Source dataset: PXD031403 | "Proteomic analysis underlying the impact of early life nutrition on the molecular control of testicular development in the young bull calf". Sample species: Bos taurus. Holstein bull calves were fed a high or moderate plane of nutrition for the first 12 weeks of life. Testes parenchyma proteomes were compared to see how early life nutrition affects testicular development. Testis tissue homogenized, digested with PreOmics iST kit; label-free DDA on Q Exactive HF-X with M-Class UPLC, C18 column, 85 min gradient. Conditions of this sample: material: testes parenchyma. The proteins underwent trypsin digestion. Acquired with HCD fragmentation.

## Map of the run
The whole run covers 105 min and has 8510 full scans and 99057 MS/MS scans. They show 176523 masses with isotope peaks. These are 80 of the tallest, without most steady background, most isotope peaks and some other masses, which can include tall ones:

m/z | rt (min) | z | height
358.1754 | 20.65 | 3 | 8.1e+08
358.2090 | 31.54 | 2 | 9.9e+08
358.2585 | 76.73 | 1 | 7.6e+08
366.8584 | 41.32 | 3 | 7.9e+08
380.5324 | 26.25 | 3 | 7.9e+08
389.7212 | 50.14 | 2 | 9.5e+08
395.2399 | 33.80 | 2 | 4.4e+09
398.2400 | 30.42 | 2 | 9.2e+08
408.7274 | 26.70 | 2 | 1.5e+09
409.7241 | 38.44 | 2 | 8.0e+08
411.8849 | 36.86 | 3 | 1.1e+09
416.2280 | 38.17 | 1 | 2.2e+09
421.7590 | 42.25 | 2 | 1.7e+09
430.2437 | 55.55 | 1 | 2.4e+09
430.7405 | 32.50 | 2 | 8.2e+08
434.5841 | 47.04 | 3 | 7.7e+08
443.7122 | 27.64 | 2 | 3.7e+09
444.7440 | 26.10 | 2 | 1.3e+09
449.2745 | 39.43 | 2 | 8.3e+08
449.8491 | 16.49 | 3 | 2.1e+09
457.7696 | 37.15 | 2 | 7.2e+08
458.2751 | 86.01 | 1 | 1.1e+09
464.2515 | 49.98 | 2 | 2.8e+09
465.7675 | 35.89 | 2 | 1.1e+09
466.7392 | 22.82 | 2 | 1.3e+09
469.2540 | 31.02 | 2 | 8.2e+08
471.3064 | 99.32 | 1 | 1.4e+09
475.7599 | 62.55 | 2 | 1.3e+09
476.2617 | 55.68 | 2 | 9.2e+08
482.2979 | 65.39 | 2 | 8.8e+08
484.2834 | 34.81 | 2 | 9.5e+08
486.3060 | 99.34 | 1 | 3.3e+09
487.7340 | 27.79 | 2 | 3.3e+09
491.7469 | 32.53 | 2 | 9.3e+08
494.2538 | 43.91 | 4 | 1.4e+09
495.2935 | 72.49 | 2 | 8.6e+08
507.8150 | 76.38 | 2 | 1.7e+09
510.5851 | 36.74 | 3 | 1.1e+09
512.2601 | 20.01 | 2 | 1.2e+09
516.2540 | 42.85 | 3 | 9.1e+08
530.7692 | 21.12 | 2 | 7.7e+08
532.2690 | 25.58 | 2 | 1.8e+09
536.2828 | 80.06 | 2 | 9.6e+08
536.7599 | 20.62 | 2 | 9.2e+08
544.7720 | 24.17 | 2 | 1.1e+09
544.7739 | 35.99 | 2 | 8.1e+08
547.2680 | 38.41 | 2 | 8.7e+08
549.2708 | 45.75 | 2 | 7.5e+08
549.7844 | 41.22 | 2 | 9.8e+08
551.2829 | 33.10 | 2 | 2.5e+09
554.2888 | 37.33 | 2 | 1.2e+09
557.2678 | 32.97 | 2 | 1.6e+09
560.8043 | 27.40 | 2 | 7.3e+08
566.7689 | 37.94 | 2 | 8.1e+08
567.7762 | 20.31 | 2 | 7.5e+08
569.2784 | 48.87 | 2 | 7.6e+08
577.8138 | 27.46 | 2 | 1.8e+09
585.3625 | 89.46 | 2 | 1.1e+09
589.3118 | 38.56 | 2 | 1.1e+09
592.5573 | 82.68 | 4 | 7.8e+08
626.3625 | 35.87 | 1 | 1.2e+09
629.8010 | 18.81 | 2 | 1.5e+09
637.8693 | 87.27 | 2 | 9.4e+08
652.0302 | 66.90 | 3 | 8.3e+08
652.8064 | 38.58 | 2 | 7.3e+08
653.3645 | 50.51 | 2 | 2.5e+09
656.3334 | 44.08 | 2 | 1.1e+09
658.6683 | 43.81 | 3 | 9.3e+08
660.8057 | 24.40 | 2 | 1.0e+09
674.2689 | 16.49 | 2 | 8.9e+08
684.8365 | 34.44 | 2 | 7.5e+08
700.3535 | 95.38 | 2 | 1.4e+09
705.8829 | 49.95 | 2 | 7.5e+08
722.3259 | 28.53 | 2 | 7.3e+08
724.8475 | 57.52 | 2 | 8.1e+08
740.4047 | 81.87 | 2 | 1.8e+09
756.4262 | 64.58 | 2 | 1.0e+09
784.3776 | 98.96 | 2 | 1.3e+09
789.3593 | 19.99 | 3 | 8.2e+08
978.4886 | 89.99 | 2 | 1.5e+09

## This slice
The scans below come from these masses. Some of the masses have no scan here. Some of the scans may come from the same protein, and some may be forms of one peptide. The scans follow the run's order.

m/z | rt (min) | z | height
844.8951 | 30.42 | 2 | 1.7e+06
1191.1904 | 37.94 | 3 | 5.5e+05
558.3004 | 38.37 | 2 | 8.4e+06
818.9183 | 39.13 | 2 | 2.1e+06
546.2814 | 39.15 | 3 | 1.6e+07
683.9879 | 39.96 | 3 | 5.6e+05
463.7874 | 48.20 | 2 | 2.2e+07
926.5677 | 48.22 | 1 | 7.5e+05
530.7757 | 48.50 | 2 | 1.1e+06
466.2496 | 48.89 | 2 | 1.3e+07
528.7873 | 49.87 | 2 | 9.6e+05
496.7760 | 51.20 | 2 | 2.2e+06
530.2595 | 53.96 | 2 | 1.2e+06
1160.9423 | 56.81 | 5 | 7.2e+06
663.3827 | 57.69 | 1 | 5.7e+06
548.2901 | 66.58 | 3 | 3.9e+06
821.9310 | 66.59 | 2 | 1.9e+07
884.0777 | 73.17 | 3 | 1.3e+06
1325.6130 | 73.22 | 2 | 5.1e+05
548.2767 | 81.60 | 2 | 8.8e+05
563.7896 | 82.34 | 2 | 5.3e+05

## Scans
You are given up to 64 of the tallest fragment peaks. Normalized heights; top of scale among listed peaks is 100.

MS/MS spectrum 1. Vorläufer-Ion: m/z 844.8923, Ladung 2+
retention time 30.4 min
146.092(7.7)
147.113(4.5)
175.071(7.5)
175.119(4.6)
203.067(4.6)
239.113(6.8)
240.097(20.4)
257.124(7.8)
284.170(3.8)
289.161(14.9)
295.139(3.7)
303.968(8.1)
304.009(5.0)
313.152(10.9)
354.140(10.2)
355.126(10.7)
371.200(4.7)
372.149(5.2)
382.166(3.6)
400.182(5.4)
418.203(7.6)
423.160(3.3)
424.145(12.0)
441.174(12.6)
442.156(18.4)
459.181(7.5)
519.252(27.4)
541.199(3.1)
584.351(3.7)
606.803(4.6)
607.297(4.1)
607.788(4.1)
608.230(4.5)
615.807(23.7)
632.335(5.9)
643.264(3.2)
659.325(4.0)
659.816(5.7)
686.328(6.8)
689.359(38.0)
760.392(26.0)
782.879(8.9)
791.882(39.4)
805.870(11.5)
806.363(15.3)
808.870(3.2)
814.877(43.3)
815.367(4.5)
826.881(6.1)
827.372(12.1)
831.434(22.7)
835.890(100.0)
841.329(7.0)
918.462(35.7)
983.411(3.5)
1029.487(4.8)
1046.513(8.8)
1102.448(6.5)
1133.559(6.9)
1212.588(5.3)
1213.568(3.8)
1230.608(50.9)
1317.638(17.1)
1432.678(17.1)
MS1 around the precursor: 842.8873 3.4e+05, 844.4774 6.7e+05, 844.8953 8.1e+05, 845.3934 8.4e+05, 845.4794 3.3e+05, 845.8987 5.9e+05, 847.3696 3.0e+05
Peaks accounted for: 175.071 DS-CO internal; 175.119 y1; 203.067 DS internal; 239.113 b2-H2O; 240.097 b2-NH3; 257.124 b2; 289.161 y3; 295.139 PSQ-H2O internal; 313.152 PSQ internal; 354.140 b3-H2O; 355.126 b3-NH3; 372.149 b3; 400.182 SPSQ internal; 418.203 y4; 441.174 b4-H2O; 442.156 b4-NH3; 459.181 b4; 519.252 y5; 606.803 y13-H2O²⁺; 607.297 y13-NH3²⁺; 615.807 y13²⁺; 632.335 y6; 643.264 b6; 659.325 y14²⁺; 689.359 y7; 760.392 y8; 831.434 y9; 835.890 p-H2O²⁺; 841.329 b8-NH3; 918.462 y10; 983.411 b10-NH3; 1029.487 y11-NH3; 1046.513 y11; 1133.559 y12; 1212.588 y13-H2O; 1213.568 y13-NH3; 1230.608 y13; 1317.638 y14; 1432.678 y15
Putative peptide: QQDSPSQSAAGLTEGGR
Probability correct: 0.99
Not ruled out: none found
Source protein: TSC22 domain family protein 3 (TSC22D3, A0A3Q1MAJ3)

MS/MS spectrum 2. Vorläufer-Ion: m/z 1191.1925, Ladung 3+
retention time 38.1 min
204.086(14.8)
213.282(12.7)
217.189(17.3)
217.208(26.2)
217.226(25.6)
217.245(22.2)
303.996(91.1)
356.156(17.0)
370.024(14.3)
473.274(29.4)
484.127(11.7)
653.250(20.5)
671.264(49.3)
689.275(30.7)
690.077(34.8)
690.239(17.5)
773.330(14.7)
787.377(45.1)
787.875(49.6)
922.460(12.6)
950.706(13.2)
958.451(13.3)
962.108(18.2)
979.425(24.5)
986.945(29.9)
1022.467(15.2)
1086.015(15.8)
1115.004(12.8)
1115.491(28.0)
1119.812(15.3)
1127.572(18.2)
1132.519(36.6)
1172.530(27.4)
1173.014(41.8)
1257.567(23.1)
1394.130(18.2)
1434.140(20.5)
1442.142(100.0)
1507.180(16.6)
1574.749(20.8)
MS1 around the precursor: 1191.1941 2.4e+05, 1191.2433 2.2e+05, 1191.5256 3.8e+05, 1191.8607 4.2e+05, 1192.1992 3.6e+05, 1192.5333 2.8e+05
Peaks accounted for: 356.156 b5-H2O; 473.274 y5; 671.264 b8-H2O; 689.275 b8; 787.875 y15²⁺; 986.945 y19²⁺; 1022.467 y20²⁺; 1115.491 y22²⁺; 1172.530 y23²⁺; 1257.567 y25²⁺; 1442.142 y29²⁺; 1574.749 y15
Putative peptide: SGAGTGEEPGSQGLNGEAGPEDPSRETSAEEN[Deamidated]GPTAK
Probability correct: 0.55
Not ruled out: none found
Source protein: Protein phosphatase 1G (PPM1G, P79126), if the peptide is right

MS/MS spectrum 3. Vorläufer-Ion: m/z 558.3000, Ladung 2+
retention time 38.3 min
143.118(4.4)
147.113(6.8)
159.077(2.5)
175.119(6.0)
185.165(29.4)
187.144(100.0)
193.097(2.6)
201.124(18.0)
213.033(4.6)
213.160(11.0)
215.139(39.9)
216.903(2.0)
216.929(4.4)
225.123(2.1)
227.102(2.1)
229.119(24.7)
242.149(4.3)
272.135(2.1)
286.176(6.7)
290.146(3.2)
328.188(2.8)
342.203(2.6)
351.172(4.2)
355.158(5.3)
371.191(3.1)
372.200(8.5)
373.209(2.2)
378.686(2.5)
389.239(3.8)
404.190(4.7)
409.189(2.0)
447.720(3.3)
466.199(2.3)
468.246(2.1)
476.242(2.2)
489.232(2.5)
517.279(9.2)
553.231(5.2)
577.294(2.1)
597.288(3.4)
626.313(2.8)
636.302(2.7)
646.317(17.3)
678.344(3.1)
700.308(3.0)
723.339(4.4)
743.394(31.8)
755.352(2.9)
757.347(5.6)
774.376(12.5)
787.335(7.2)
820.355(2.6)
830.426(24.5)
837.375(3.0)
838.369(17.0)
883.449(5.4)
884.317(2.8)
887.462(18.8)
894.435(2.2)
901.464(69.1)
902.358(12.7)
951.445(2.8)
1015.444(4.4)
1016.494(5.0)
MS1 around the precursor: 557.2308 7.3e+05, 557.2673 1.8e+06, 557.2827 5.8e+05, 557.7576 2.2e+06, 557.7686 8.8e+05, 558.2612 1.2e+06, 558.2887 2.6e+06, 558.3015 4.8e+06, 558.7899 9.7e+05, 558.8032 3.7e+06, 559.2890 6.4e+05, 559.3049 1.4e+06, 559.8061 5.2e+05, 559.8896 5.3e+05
Peaks accounted for: 147.113 y1; 159.077 AS internal; 187.144 a2; 215.139 b2; 227.102 PE internal; 242.149 QL internal; 286.176 b3; 371.191 EQL internal; 372.200 y6²⁺; 373.209 b4; 389.239 y3; 468.246 PEQL internal; 597.288 PEQLE internal; 743.394 y6; 830.426 y7; 883.449 y8-H2O; 901.464 y8
Putative peptide: TLASPEQLEK
Probability correct: 0.99
Not ruled out: none found
Source protein: TSC22 domain family protein 3 (TSC22D3, A0A3Q1MAJ3)

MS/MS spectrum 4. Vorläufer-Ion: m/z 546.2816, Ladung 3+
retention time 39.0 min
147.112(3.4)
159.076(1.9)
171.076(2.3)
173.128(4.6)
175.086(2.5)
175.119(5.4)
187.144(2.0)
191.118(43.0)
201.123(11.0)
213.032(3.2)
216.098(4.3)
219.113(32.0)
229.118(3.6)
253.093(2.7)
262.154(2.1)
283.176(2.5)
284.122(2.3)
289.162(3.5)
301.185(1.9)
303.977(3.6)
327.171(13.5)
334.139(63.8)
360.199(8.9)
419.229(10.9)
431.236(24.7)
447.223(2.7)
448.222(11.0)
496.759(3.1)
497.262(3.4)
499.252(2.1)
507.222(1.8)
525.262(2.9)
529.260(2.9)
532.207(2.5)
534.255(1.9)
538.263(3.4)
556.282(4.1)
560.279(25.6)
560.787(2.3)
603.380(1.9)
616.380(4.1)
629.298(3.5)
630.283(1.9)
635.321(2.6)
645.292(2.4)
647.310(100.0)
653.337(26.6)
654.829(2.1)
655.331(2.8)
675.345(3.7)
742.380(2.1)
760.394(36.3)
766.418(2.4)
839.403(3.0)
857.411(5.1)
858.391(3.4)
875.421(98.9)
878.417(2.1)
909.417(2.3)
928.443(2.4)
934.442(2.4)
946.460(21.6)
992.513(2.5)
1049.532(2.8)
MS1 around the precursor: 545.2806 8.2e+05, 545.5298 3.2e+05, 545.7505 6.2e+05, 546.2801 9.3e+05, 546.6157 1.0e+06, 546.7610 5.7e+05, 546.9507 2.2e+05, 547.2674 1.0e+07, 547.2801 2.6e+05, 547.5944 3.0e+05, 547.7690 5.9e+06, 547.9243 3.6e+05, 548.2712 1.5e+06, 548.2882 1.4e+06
Peaks accounted for: 147.112 y1; 216.098 b3; 327.171 y7²⁺; 496.759 y10²⁺; 497.262 y10²⁺ isotope; 556.282 y6; 560.787 y12²⁺; 635.321 y7-H2O; 653.337 y7; 654.829 y14²⁺; 655.331 y14²⁺ isotope; 766.418 y8; 992.513 y10; 1049.532 y11
Putative peptide: AGSISTAGPELPGAGHSK
Probability correct: 0.90
Not ruled out: none found
Source protein: AHNAK nucleoprotein (AHNAK, A0A3Q1NE82)
Likely interfering peptide: FADLSEAANR, charge 2, m/z 547.27; its peaks: 175.119 y1; 219.113 b2; 289.162 y2; 334.139 b3; 360.199 y3; 431.236 y4; 447.223 b4; 534.255 b5; 560.279 y5; 647.310 y6; 760.394 y7; 875.421 y8; 946.460 y9

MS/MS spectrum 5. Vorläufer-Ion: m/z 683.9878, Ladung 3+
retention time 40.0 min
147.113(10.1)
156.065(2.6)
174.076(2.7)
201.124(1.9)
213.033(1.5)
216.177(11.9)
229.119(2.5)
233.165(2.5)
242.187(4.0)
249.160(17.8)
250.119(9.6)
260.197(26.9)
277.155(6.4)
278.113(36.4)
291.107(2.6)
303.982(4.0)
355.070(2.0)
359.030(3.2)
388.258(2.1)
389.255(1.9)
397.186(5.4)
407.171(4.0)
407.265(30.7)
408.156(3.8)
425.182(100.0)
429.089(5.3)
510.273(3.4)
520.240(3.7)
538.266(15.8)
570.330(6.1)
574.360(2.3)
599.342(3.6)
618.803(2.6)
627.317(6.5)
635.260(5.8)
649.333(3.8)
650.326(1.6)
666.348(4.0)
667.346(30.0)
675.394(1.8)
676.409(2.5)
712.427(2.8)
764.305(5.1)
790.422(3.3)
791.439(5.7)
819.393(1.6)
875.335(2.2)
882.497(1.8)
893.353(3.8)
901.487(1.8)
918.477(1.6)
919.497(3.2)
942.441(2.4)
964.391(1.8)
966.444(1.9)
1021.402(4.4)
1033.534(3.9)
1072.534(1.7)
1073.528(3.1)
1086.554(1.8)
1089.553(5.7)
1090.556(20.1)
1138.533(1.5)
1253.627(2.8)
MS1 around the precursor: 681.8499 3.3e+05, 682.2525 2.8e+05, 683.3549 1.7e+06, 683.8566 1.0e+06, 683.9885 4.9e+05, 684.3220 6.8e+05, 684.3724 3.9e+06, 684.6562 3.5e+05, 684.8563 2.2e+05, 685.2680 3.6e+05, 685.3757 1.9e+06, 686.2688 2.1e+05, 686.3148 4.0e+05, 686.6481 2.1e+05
Peaks accounted for: 147.113 y1; 242.187 b2; 520.240 y5; 599.342 b5; 635.260 y6; 712.427 b6; 764.305 y7; 875.335 y8-H2O; 882.497 b8-H2O; 893.353 y8; 964.391 y9; 1021.402 y10; 1086.554 b10
Putative peptide: KLEEVLSTEGAEEN[Deamidated]GNSDK
Probability correct: 0.85
Not ruled out: none found
Source protein: Protein phosphatase 1G (PPM1G, P79126)

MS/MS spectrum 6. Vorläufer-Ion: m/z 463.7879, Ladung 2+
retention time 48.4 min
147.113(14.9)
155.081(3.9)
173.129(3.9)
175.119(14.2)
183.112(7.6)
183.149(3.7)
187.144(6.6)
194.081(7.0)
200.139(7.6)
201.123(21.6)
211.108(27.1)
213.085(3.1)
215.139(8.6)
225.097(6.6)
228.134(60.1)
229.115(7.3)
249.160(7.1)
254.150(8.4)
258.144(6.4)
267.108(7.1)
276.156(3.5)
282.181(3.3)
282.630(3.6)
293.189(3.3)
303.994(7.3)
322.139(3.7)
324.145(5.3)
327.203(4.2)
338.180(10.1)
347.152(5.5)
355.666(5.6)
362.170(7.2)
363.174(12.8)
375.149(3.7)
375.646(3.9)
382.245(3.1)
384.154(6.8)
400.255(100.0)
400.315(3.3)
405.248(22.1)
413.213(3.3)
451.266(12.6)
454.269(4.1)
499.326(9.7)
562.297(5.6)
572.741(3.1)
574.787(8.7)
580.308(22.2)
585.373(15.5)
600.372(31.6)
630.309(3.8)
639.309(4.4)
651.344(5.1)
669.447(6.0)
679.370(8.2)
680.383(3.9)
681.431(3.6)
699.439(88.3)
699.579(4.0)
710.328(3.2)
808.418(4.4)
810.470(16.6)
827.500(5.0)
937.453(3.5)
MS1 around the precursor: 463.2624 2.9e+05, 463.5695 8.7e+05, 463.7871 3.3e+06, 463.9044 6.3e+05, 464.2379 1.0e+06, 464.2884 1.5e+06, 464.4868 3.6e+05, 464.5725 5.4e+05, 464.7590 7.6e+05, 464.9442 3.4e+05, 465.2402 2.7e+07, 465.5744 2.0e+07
Peaks accounted for: 147.113 y1; 155.081 PG internal; 173.129 VT-CO internal; 183.112 VT-H2O internal; 200.139 a2; 201.123 VT internal; 211.108 b2-NH3; 228.134 b2; 254.150 VPG internal; 327.203 b3; 382.245 y4-H2O; 400.255 y4; 405.248 y8-H2O²⁺; 499.326 y5; 600.372 y6; 681.431 y7-H2O; 699.439 y7; 810.470 y8-NH3; 827.500 y8
Putative peptide: VQVTVPGVK
Probability correct: 0.99
Not ruled out: none found
Source protein: AHNAK nucleoprotein (AHNAK, A0A3Q1NE82)
Likely interfering peptide: KWHEEVEIYR, charge 3, m/z 463.57; its peaks: 175.119 y1; 338.180 y2; 451.266 y3; 580.308 y4; 710.328 b5; 808.418 y6

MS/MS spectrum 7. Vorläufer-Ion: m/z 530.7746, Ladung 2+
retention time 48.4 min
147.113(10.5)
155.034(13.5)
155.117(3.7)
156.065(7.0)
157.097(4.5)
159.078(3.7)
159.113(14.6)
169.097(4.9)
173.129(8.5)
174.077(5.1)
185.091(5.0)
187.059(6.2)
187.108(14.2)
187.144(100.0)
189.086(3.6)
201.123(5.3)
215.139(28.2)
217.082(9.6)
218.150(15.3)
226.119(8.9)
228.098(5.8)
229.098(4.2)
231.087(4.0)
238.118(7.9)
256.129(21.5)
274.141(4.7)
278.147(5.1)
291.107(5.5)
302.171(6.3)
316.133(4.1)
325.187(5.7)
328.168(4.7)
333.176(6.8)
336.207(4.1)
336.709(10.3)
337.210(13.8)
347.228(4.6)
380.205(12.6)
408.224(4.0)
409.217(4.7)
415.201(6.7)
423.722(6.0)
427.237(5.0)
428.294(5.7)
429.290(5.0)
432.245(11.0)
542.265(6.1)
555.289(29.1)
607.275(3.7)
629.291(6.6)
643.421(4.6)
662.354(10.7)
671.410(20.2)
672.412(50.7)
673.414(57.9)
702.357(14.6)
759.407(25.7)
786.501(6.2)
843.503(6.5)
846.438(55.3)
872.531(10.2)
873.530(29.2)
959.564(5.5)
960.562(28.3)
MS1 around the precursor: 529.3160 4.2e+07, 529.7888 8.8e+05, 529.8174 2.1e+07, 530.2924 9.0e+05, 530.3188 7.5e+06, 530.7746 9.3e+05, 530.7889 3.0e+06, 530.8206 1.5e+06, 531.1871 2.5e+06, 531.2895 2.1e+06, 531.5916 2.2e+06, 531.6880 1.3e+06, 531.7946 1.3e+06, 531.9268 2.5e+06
Peaks accounted for: 228.098 b3-H2O; 278.147 y5²⁺; 408.224 y7²⁺; 555.289 y5; 702.357 y6
Putative peptide: GSTLFPPEGR
Probability correct: 0.90
Not ruled out: none found
Source protein: Complement factor H (CFH, Q28085)

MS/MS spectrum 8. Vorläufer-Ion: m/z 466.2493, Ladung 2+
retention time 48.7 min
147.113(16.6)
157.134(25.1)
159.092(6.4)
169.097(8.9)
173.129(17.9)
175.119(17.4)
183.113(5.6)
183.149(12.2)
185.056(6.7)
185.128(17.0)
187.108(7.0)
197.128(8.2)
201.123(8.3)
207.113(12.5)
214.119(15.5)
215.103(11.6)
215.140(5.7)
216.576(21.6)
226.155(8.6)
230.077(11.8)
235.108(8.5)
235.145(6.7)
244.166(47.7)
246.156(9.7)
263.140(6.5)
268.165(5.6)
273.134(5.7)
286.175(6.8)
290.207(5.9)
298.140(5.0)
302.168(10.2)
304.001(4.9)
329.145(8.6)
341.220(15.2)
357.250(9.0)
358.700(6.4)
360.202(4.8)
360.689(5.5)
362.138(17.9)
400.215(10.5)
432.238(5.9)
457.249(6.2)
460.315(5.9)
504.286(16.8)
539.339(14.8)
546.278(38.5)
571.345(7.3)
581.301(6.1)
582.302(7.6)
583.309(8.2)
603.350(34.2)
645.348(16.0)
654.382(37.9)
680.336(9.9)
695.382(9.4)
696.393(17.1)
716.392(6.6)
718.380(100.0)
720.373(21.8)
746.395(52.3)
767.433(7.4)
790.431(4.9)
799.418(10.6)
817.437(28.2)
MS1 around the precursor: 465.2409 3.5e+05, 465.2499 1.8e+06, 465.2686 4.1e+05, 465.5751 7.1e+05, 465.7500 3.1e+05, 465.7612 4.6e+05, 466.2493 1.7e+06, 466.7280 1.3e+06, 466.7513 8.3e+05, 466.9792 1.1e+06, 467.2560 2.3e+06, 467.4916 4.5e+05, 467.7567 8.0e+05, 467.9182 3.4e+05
Peaks accounted for: 147.113 y1; 214.119 b3; 226.155 y2-H2O; 244.166 y2; 329.145 b4; 357.250 y3; 362.138 DVM[Oxidation] internal; 457.249 p-H2O²⁺; 504.286 y4; 603.350 y5; 654.382 y6-CH4SO; 718.380 y6
Putative peptide: GGVDVM[Oxidation]LPK
Probability correct: 0.99
Not ruled out: none found
Source protein: AHNAK nucleoprotein (AHNAK, A0A3Q1NE82)

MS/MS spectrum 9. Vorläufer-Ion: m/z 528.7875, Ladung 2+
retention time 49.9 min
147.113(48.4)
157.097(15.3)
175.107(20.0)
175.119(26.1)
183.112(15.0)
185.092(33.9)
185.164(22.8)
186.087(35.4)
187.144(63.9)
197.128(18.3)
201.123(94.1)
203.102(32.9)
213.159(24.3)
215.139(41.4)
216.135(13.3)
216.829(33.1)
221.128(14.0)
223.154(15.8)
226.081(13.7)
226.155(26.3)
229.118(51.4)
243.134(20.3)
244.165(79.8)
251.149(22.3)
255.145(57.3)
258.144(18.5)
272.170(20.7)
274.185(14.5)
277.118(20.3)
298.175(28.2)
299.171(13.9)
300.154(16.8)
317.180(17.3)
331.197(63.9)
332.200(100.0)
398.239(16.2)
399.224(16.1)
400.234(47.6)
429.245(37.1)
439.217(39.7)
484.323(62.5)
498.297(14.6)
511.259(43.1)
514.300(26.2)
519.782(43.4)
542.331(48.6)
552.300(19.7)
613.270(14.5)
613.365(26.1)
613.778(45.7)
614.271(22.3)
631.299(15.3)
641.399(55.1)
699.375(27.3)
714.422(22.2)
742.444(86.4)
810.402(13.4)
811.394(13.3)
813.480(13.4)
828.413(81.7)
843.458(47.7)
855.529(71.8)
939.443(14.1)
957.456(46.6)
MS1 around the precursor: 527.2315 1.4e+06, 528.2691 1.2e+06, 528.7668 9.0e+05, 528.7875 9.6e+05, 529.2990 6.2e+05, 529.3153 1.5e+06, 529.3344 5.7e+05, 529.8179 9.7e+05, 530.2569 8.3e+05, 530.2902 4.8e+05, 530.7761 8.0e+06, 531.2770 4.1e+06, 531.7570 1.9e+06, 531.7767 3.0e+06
Peaks accounted for: 175.119 y1; 226.081 b2-H2O; 398.239 y7-H2O²⁺; 484.323 y4; 519.782 p-H2O²⁺; 613.365 y5; 813.480 y7
Putative peptide: QDSLEPVLR
Probability correct: 0.90
Not ruled out: none found
Source protein: TSC22 domain family protein 3 (TSC22D3, A0A3Q1MAJ3)

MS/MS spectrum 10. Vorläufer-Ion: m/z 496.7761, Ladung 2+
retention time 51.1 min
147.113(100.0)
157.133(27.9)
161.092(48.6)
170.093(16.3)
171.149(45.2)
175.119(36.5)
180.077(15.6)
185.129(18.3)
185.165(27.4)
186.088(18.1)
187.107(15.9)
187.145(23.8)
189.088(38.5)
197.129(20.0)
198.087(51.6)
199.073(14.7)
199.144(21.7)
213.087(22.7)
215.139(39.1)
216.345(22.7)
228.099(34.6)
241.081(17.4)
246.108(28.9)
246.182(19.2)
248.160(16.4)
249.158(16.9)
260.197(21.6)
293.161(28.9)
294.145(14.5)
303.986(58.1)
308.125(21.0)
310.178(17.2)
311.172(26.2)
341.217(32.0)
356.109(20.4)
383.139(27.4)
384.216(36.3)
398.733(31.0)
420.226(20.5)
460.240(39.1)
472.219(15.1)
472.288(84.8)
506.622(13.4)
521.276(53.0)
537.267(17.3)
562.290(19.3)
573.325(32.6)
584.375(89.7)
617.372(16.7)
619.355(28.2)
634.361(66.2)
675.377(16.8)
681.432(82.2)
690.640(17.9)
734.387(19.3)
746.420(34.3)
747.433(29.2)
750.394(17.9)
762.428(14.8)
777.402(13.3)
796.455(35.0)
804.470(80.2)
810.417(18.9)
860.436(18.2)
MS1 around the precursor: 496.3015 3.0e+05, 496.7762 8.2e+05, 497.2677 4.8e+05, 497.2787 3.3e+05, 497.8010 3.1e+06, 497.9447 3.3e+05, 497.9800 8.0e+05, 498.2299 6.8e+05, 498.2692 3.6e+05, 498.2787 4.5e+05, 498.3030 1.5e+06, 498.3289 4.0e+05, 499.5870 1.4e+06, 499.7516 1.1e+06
Peaks accounted for: 147.113 y1; 161.092 a2; 189.088 b2; 228.099 b3-H2O; 246.108 b3; 260.197 y2; 420.226 y3; 521.276 y4; 573.325 b6; 634.361 y5; 804.470 y7
Putative peptide: TSGLITC[Carbamidomethyl]LK
Probability correct: 0.99
Not ruled out: none found
Source protein: Complement factor H (CFH, Q28085)

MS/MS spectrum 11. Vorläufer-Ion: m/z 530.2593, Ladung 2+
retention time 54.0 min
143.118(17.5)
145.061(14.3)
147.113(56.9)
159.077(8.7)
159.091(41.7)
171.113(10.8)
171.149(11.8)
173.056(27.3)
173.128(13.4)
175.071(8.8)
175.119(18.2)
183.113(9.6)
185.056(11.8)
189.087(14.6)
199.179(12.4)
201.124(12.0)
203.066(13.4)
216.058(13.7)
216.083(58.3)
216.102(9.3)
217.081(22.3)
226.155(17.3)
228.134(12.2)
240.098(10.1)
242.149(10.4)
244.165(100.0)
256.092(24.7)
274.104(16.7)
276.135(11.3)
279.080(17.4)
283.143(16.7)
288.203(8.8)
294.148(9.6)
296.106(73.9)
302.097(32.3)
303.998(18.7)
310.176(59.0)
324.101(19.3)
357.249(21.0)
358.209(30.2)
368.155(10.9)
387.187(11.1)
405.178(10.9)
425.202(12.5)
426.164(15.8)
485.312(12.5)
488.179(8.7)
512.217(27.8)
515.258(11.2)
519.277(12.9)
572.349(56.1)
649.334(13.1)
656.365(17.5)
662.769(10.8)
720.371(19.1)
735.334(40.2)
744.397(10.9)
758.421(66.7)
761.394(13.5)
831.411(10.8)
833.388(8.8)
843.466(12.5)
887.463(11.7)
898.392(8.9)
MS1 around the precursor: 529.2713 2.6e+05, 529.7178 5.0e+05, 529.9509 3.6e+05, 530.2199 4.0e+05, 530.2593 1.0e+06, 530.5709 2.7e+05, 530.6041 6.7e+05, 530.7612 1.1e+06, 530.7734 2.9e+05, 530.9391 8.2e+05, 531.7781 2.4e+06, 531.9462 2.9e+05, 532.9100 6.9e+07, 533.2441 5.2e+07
Peaks accounted for: 145.061 a2; 147.113 y1; 159.091 immonium W; 173.056 b2; 226.155 y2-H2O; 244.165 y2; 274.104 a3; 302.097 b3; 357.249 y3; 485.312 y4; 488.179 b4; 515.258 WSQL internal; 758.421 y6; 887.463 y7
Putative peptide: N[Deamidated]GEWSQLPK
Probability correct: 0.98
Not ruled out: none found
Source protein: Complement factor H (CFH, Q28085)

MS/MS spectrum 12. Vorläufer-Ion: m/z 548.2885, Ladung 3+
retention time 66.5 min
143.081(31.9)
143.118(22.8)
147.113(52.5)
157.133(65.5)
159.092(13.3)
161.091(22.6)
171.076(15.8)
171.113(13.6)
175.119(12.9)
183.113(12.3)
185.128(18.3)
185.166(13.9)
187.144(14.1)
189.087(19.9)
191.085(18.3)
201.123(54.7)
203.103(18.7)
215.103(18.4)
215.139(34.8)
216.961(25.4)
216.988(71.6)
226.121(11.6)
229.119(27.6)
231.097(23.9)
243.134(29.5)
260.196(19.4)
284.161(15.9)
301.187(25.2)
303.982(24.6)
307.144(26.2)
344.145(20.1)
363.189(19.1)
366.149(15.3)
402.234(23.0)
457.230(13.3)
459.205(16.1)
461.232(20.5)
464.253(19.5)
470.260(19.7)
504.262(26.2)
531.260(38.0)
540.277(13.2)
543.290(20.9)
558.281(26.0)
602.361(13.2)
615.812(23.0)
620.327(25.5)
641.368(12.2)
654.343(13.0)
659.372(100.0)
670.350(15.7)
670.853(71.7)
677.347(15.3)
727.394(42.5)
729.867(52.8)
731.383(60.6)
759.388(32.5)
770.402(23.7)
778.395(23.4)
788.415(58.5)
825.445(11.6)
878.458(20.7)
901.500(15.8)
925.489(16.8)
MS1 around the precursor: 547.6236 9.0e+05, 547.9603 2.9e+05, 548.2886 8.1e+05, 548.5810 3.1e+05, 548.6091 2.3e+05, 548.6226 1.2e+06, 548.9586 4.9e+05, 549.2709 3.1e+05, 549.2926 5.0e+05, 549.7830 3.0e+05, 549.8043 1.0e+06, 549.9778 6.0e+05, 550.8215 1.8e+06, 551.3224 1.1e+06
Peaks accounted for: 147.113 y1; 215.103 b2; 284.161 y3-NH3; 301.187 y3; 402.234 y4; 457.230 b4; 459.205 DIET internal; 558.281 b5; 641.368 y7-H2O; 659.372 y7; 770.402 y8-H2O; 788.415 y8; 901.500 y9
Putative peptide: VDIETPSLEGTVTGPK
Probability correct: 0.99
Not ruled out: none found
Source protein: AHNAK nucleoprotein (AHNAK, A0A3Q1NE82)

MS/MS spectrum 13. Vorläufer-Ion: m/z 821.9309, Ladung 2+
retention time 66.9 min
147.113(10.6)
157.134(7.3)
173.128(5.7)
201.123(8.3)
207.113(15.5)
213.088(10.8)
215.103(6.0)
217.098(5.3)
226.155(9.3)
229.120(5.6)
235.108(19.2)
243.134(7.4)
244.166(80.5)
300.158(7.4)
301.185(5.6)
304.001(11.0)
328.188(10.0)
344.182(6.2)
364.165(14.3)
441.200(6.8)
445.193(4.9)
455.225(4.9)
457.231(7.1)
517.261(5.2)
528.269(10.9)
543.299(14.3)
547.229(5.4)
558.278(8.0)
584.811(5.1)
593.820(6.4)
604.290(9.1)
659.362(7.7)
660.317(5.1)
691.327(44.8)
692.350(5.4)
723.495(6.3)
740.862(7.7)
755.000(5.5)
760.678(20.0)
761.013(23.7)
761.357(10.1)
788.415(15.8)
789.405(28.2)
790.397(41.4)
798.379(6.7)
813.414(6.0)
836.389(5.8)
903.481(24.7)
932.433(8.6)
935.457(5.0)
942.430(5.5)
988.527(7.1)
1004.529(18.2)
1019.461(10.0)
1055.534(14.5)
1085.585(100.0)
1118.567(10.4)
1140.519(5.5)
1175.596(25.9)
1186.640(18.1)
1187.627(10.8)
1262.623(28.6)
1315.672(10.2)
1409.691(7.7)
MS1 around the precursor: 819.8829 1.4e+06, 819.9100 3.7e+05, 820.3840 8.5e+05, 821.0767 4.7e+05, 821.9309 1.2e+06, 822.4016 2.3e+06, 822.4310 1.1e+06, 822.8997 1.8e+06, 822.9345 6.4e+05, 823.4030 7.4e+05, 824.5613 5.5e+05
The same neutral mass as scan 12, at another charge and at about the same time. The peaks in common include scan 12's b2, b4, b5, y1, y3 and y8.
Peaks accounted for: 147.113 y1; 215.103 b2; 226.155 y2-H2O; 244.166 y2; 300.158 LEG internal; 301.185 y3; 328.188 b3; 344.182 IET internal; 457.231 b4; 543.299 y11²⁺; 558.278 b5; 584.811 y12-H2O²⁺; 593.820 y12²⁺; 788.415 y8; 813.414 p-NH3²⁺; 988.527 y10; 1085.585 y11; 1186.640 y12; 1315.672 y13
Putative peptide: VDIETPSLEGTVTGPK
Probability correct: 0.99
Not ruled out: none found
Source protein: AHNAK nucleoprotein (AHNAK, A0A3Q1NE82)
Likely interfering peptide: FSFSGNTLVSSSADPK, charge 2, m/z 822.40; its peaks: 235.108 b2; 517.261 y5; 691.327 y7; 790.397 y8; 903.481 y9; 1004.529 y10; 1118.567 y11; 1175.596 y12; 1262.623 y13; 1409.691 y14

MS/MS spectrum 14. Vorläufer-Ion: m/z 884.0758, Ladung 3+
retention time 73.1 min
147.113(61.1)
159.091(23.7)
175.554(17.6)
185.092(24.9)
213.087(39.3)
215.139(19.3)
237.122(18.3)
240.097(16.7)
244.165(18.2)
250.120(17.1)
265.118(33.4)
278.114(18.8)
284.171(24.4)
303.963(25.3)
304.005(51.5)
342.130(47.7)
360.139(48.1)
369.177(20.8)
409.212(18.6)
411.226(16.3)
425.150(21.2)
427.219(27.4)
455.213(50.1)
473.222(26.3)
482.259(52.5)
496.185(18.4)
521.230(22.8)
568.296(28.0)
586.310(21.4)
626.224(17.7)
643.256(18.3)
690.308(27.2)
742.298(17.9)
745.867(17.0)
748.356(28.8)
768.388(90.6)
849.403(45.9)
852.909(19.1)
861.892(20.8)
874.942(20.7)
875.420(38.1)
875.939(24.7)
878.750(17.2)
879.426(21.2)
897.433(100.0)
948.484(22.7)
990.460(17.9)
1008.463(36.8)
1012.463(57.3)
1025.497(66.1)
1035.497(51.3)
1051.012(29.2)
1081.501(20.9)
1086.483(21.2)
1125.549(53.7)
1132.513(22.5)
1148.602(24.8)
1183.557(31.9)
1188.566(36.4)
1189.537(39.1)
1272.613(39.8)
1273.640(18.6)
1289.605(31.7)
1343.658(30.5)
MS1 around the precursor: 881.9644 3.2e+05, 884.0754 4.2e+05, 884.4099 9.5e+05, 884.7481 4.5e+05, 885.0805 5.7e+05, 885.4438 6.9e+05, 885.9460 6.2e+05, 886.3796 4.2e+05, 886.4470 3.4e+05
Peaks accounted for: 147.113 y1; 159.091 immonium W; 213.087 b2-H2O; 342.130 b3-H2O; 360.139 b3; 411.226 y3; 455.213 b4-H2O; 473.222 b4; 482.259 y4; 568.296 b5-H2O; 586.310 b5; 768.388 y7; 879.426 y8-H2O; 897.433 y8; 1008.463 y9-NH3; 1025.497 y9; 1188.566 y10; 1289.605 y11
Putative peptide: ETEILSGSWTEQTYQEGTQATYK
Probability correct: 0.99
Not ruled out: none found
Source protein: Complement factor H (CFH, Q28085)

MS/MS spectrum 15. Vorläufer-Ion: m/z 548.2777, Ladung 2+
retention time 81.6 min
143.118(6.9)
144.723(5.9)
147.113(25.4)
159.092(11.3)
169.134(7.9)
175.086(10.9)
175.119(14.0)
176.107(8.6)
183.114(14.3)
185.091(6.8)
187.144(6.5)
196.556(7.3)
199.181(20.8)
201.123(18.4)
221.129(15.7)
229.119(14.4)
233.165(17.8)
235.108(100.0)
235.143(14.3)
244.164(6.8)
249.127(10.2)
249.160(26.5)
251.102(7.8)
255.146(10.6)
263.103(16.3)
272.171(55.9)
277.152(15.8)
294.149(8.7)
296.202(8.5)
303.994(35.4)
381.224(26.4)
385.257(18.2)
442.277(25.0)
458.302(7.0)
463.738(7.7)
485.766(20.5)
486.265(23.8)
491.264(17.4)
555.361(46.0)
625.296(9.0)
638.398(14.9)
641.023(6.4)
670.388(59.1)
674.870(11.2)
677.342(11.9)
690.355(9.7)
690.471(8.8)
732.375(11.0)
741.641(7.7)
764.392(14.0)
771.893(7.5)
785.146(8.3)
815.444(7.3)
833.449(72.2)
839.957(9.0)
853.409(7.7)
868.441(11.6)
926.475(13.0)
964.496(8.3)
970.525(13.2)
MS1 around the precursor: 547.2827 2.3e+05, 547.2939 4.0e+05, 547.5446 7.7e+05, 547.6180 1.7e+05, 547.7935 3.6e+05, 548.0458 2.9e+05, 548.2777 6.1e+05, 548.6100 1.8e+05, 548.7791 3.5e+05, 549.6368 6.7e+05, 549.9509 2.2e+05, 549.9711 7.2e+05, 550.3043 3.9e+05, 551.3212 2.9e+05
Peaks accounted for: 175.119 y1; 235.108 a2; 255.146 y2-NH3; 263.103 b2; 272.171 y2; 385.257 y3; 555.361 y5; 670.388 y6; 815.444 y7-H2O; 833.449 y7
Putative peptide: DFYDGLLPR
Probability correct: 0.99
Not ruled out: none found
Source protein: BCR activator of RhoGEF and GTPase (BCR, A0A3Q1M4M7)

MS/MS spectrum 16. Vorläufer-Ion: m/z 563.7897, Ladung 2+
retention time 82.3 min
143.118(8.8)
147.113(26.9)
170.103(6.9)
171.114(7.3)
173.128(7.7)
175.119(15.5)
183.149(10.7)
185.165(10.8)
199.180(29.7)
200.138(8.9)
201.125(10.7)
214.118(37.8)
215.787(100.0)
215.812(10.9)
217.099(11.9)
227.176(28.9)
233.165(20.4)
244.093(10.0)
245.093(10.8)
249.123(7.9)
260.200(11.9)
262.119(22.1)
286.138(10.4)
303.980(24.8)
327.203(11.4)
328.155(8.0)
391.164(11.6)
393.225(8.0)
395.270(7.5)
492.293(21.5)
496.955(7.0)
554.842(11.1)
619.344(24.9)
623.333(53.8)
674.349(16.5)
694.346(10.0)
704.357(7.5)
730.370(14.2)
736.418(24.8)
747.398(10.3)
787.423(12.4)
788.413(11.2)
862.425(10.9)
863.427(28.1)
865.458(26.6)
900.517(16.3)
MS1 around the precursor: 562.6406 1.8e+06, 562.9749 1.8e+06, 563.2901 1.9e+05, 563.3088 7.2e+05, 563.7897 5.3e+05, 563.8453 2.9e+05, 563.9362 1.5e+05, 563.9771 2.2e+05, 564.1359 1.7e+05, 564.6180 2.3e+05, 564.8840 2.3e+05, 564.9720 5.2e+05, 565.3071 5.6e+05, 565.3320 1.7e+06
Peaks accounted for: 175.119 y1; 245.093 b2-NH3; 262.119 b2; 391.164 b3; 393.225 y3; 492.293 y4; 623.333 y5; 736.418 y6; 865.458 y7
Putative peptide: FNELMVAFR
Probability correct: 0.99
Not ruled out: none found
Source protein: NADPH-dependent 3-demethoxyubiquinone 3-hydroxylase, mitochondrial (COQ7, Q2TBW2)
Likely interfering peptide: VNIIGEVVDQGSTNLK, charge 3, m/z 562.64; its peaks: 147.113 y1; 214.118 b2; 327.203 b3; 619.344 y6; 747.398 y7; 862.425 y8

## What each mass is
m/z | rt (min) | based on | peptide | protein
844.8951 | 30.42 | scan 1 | QQDSPSQSAAGLTEGGR | TSC22D3
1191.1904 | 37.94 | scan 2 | SGAGTGEEPGSQGLNGEAGPEDPSRETSAEEN[Deamidated]GPTAK (uncertain) | PPM1G, if the peptide is right
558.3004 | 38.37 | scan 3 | TLASPEQLEK | TSC22D3
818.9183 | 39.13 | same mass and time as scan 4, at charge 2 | AGSISTAGPELPGAGHSK | AHNAK
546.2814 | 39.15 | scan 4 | AGSISTAGPELPGAGHSK | AHNAK
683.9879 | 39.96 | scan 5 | KLEEVLSTEGAEEN[Deamidated]GNSDK | PPM1G
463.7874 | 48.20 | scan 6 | VQVTVPGVK | AHNAK
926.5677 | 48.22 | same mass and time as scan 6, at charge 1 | VQVTVPGVK | AHNAK
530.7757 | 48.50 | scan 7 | GSTLFPPEGR | CFH
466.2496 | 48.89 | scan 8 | GGVDVM[Oxidation]LPK | AHNAK
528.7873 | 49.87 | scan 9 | QDSLEPVLR | TSC22D3
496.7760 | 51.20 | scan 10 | TSGLITC[Carbamidomethyl]LK | CFH
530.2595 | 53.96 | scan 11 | N[Deamidated]GEWSQLPK | CFH
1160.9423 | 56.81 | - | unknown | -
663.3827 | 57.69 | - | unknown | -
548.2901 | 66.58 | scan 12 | VDIETPSLEGTVTGPK | AHNAK
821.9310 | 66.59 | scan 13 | VDIETPSLEGTVTGPK | AHNAK
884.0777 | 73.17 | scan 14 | ETEILSGSWTEQTYQEGTQATYK | CFH
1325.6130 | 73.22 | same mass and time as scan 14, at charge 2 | ETEILSGSWTEQTYQEGTQATYK | CFH
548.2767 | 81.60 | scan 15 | DFYDGLLPR | BCR
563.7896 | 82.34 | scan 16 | FNELMVAFR | COQ7

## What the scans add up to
- Scans 1, 3 and 9: 3 peptides of TSC22 domain family protein 3 (TSC22D3, A0A3Q1MAJ3). These scans cover residues 98-114, 231-239 and 325-334 of its 360 residues.
- Scans 4, 6, 8, 12 and 13: 4 peptides of AHNAK nucleoprotein (AHNAK, A0A3Q1NE82). These scans cover residues 228-254, 543-558 and 587-595 of its 5640 residues.
- Scans 7, 10, 11 and 14: 4 peptides of Complement factor H (CFH, Q28085). These scans cover residues 29-51, 486-494, 754-763 and 1161-1169 of its 1236 residues.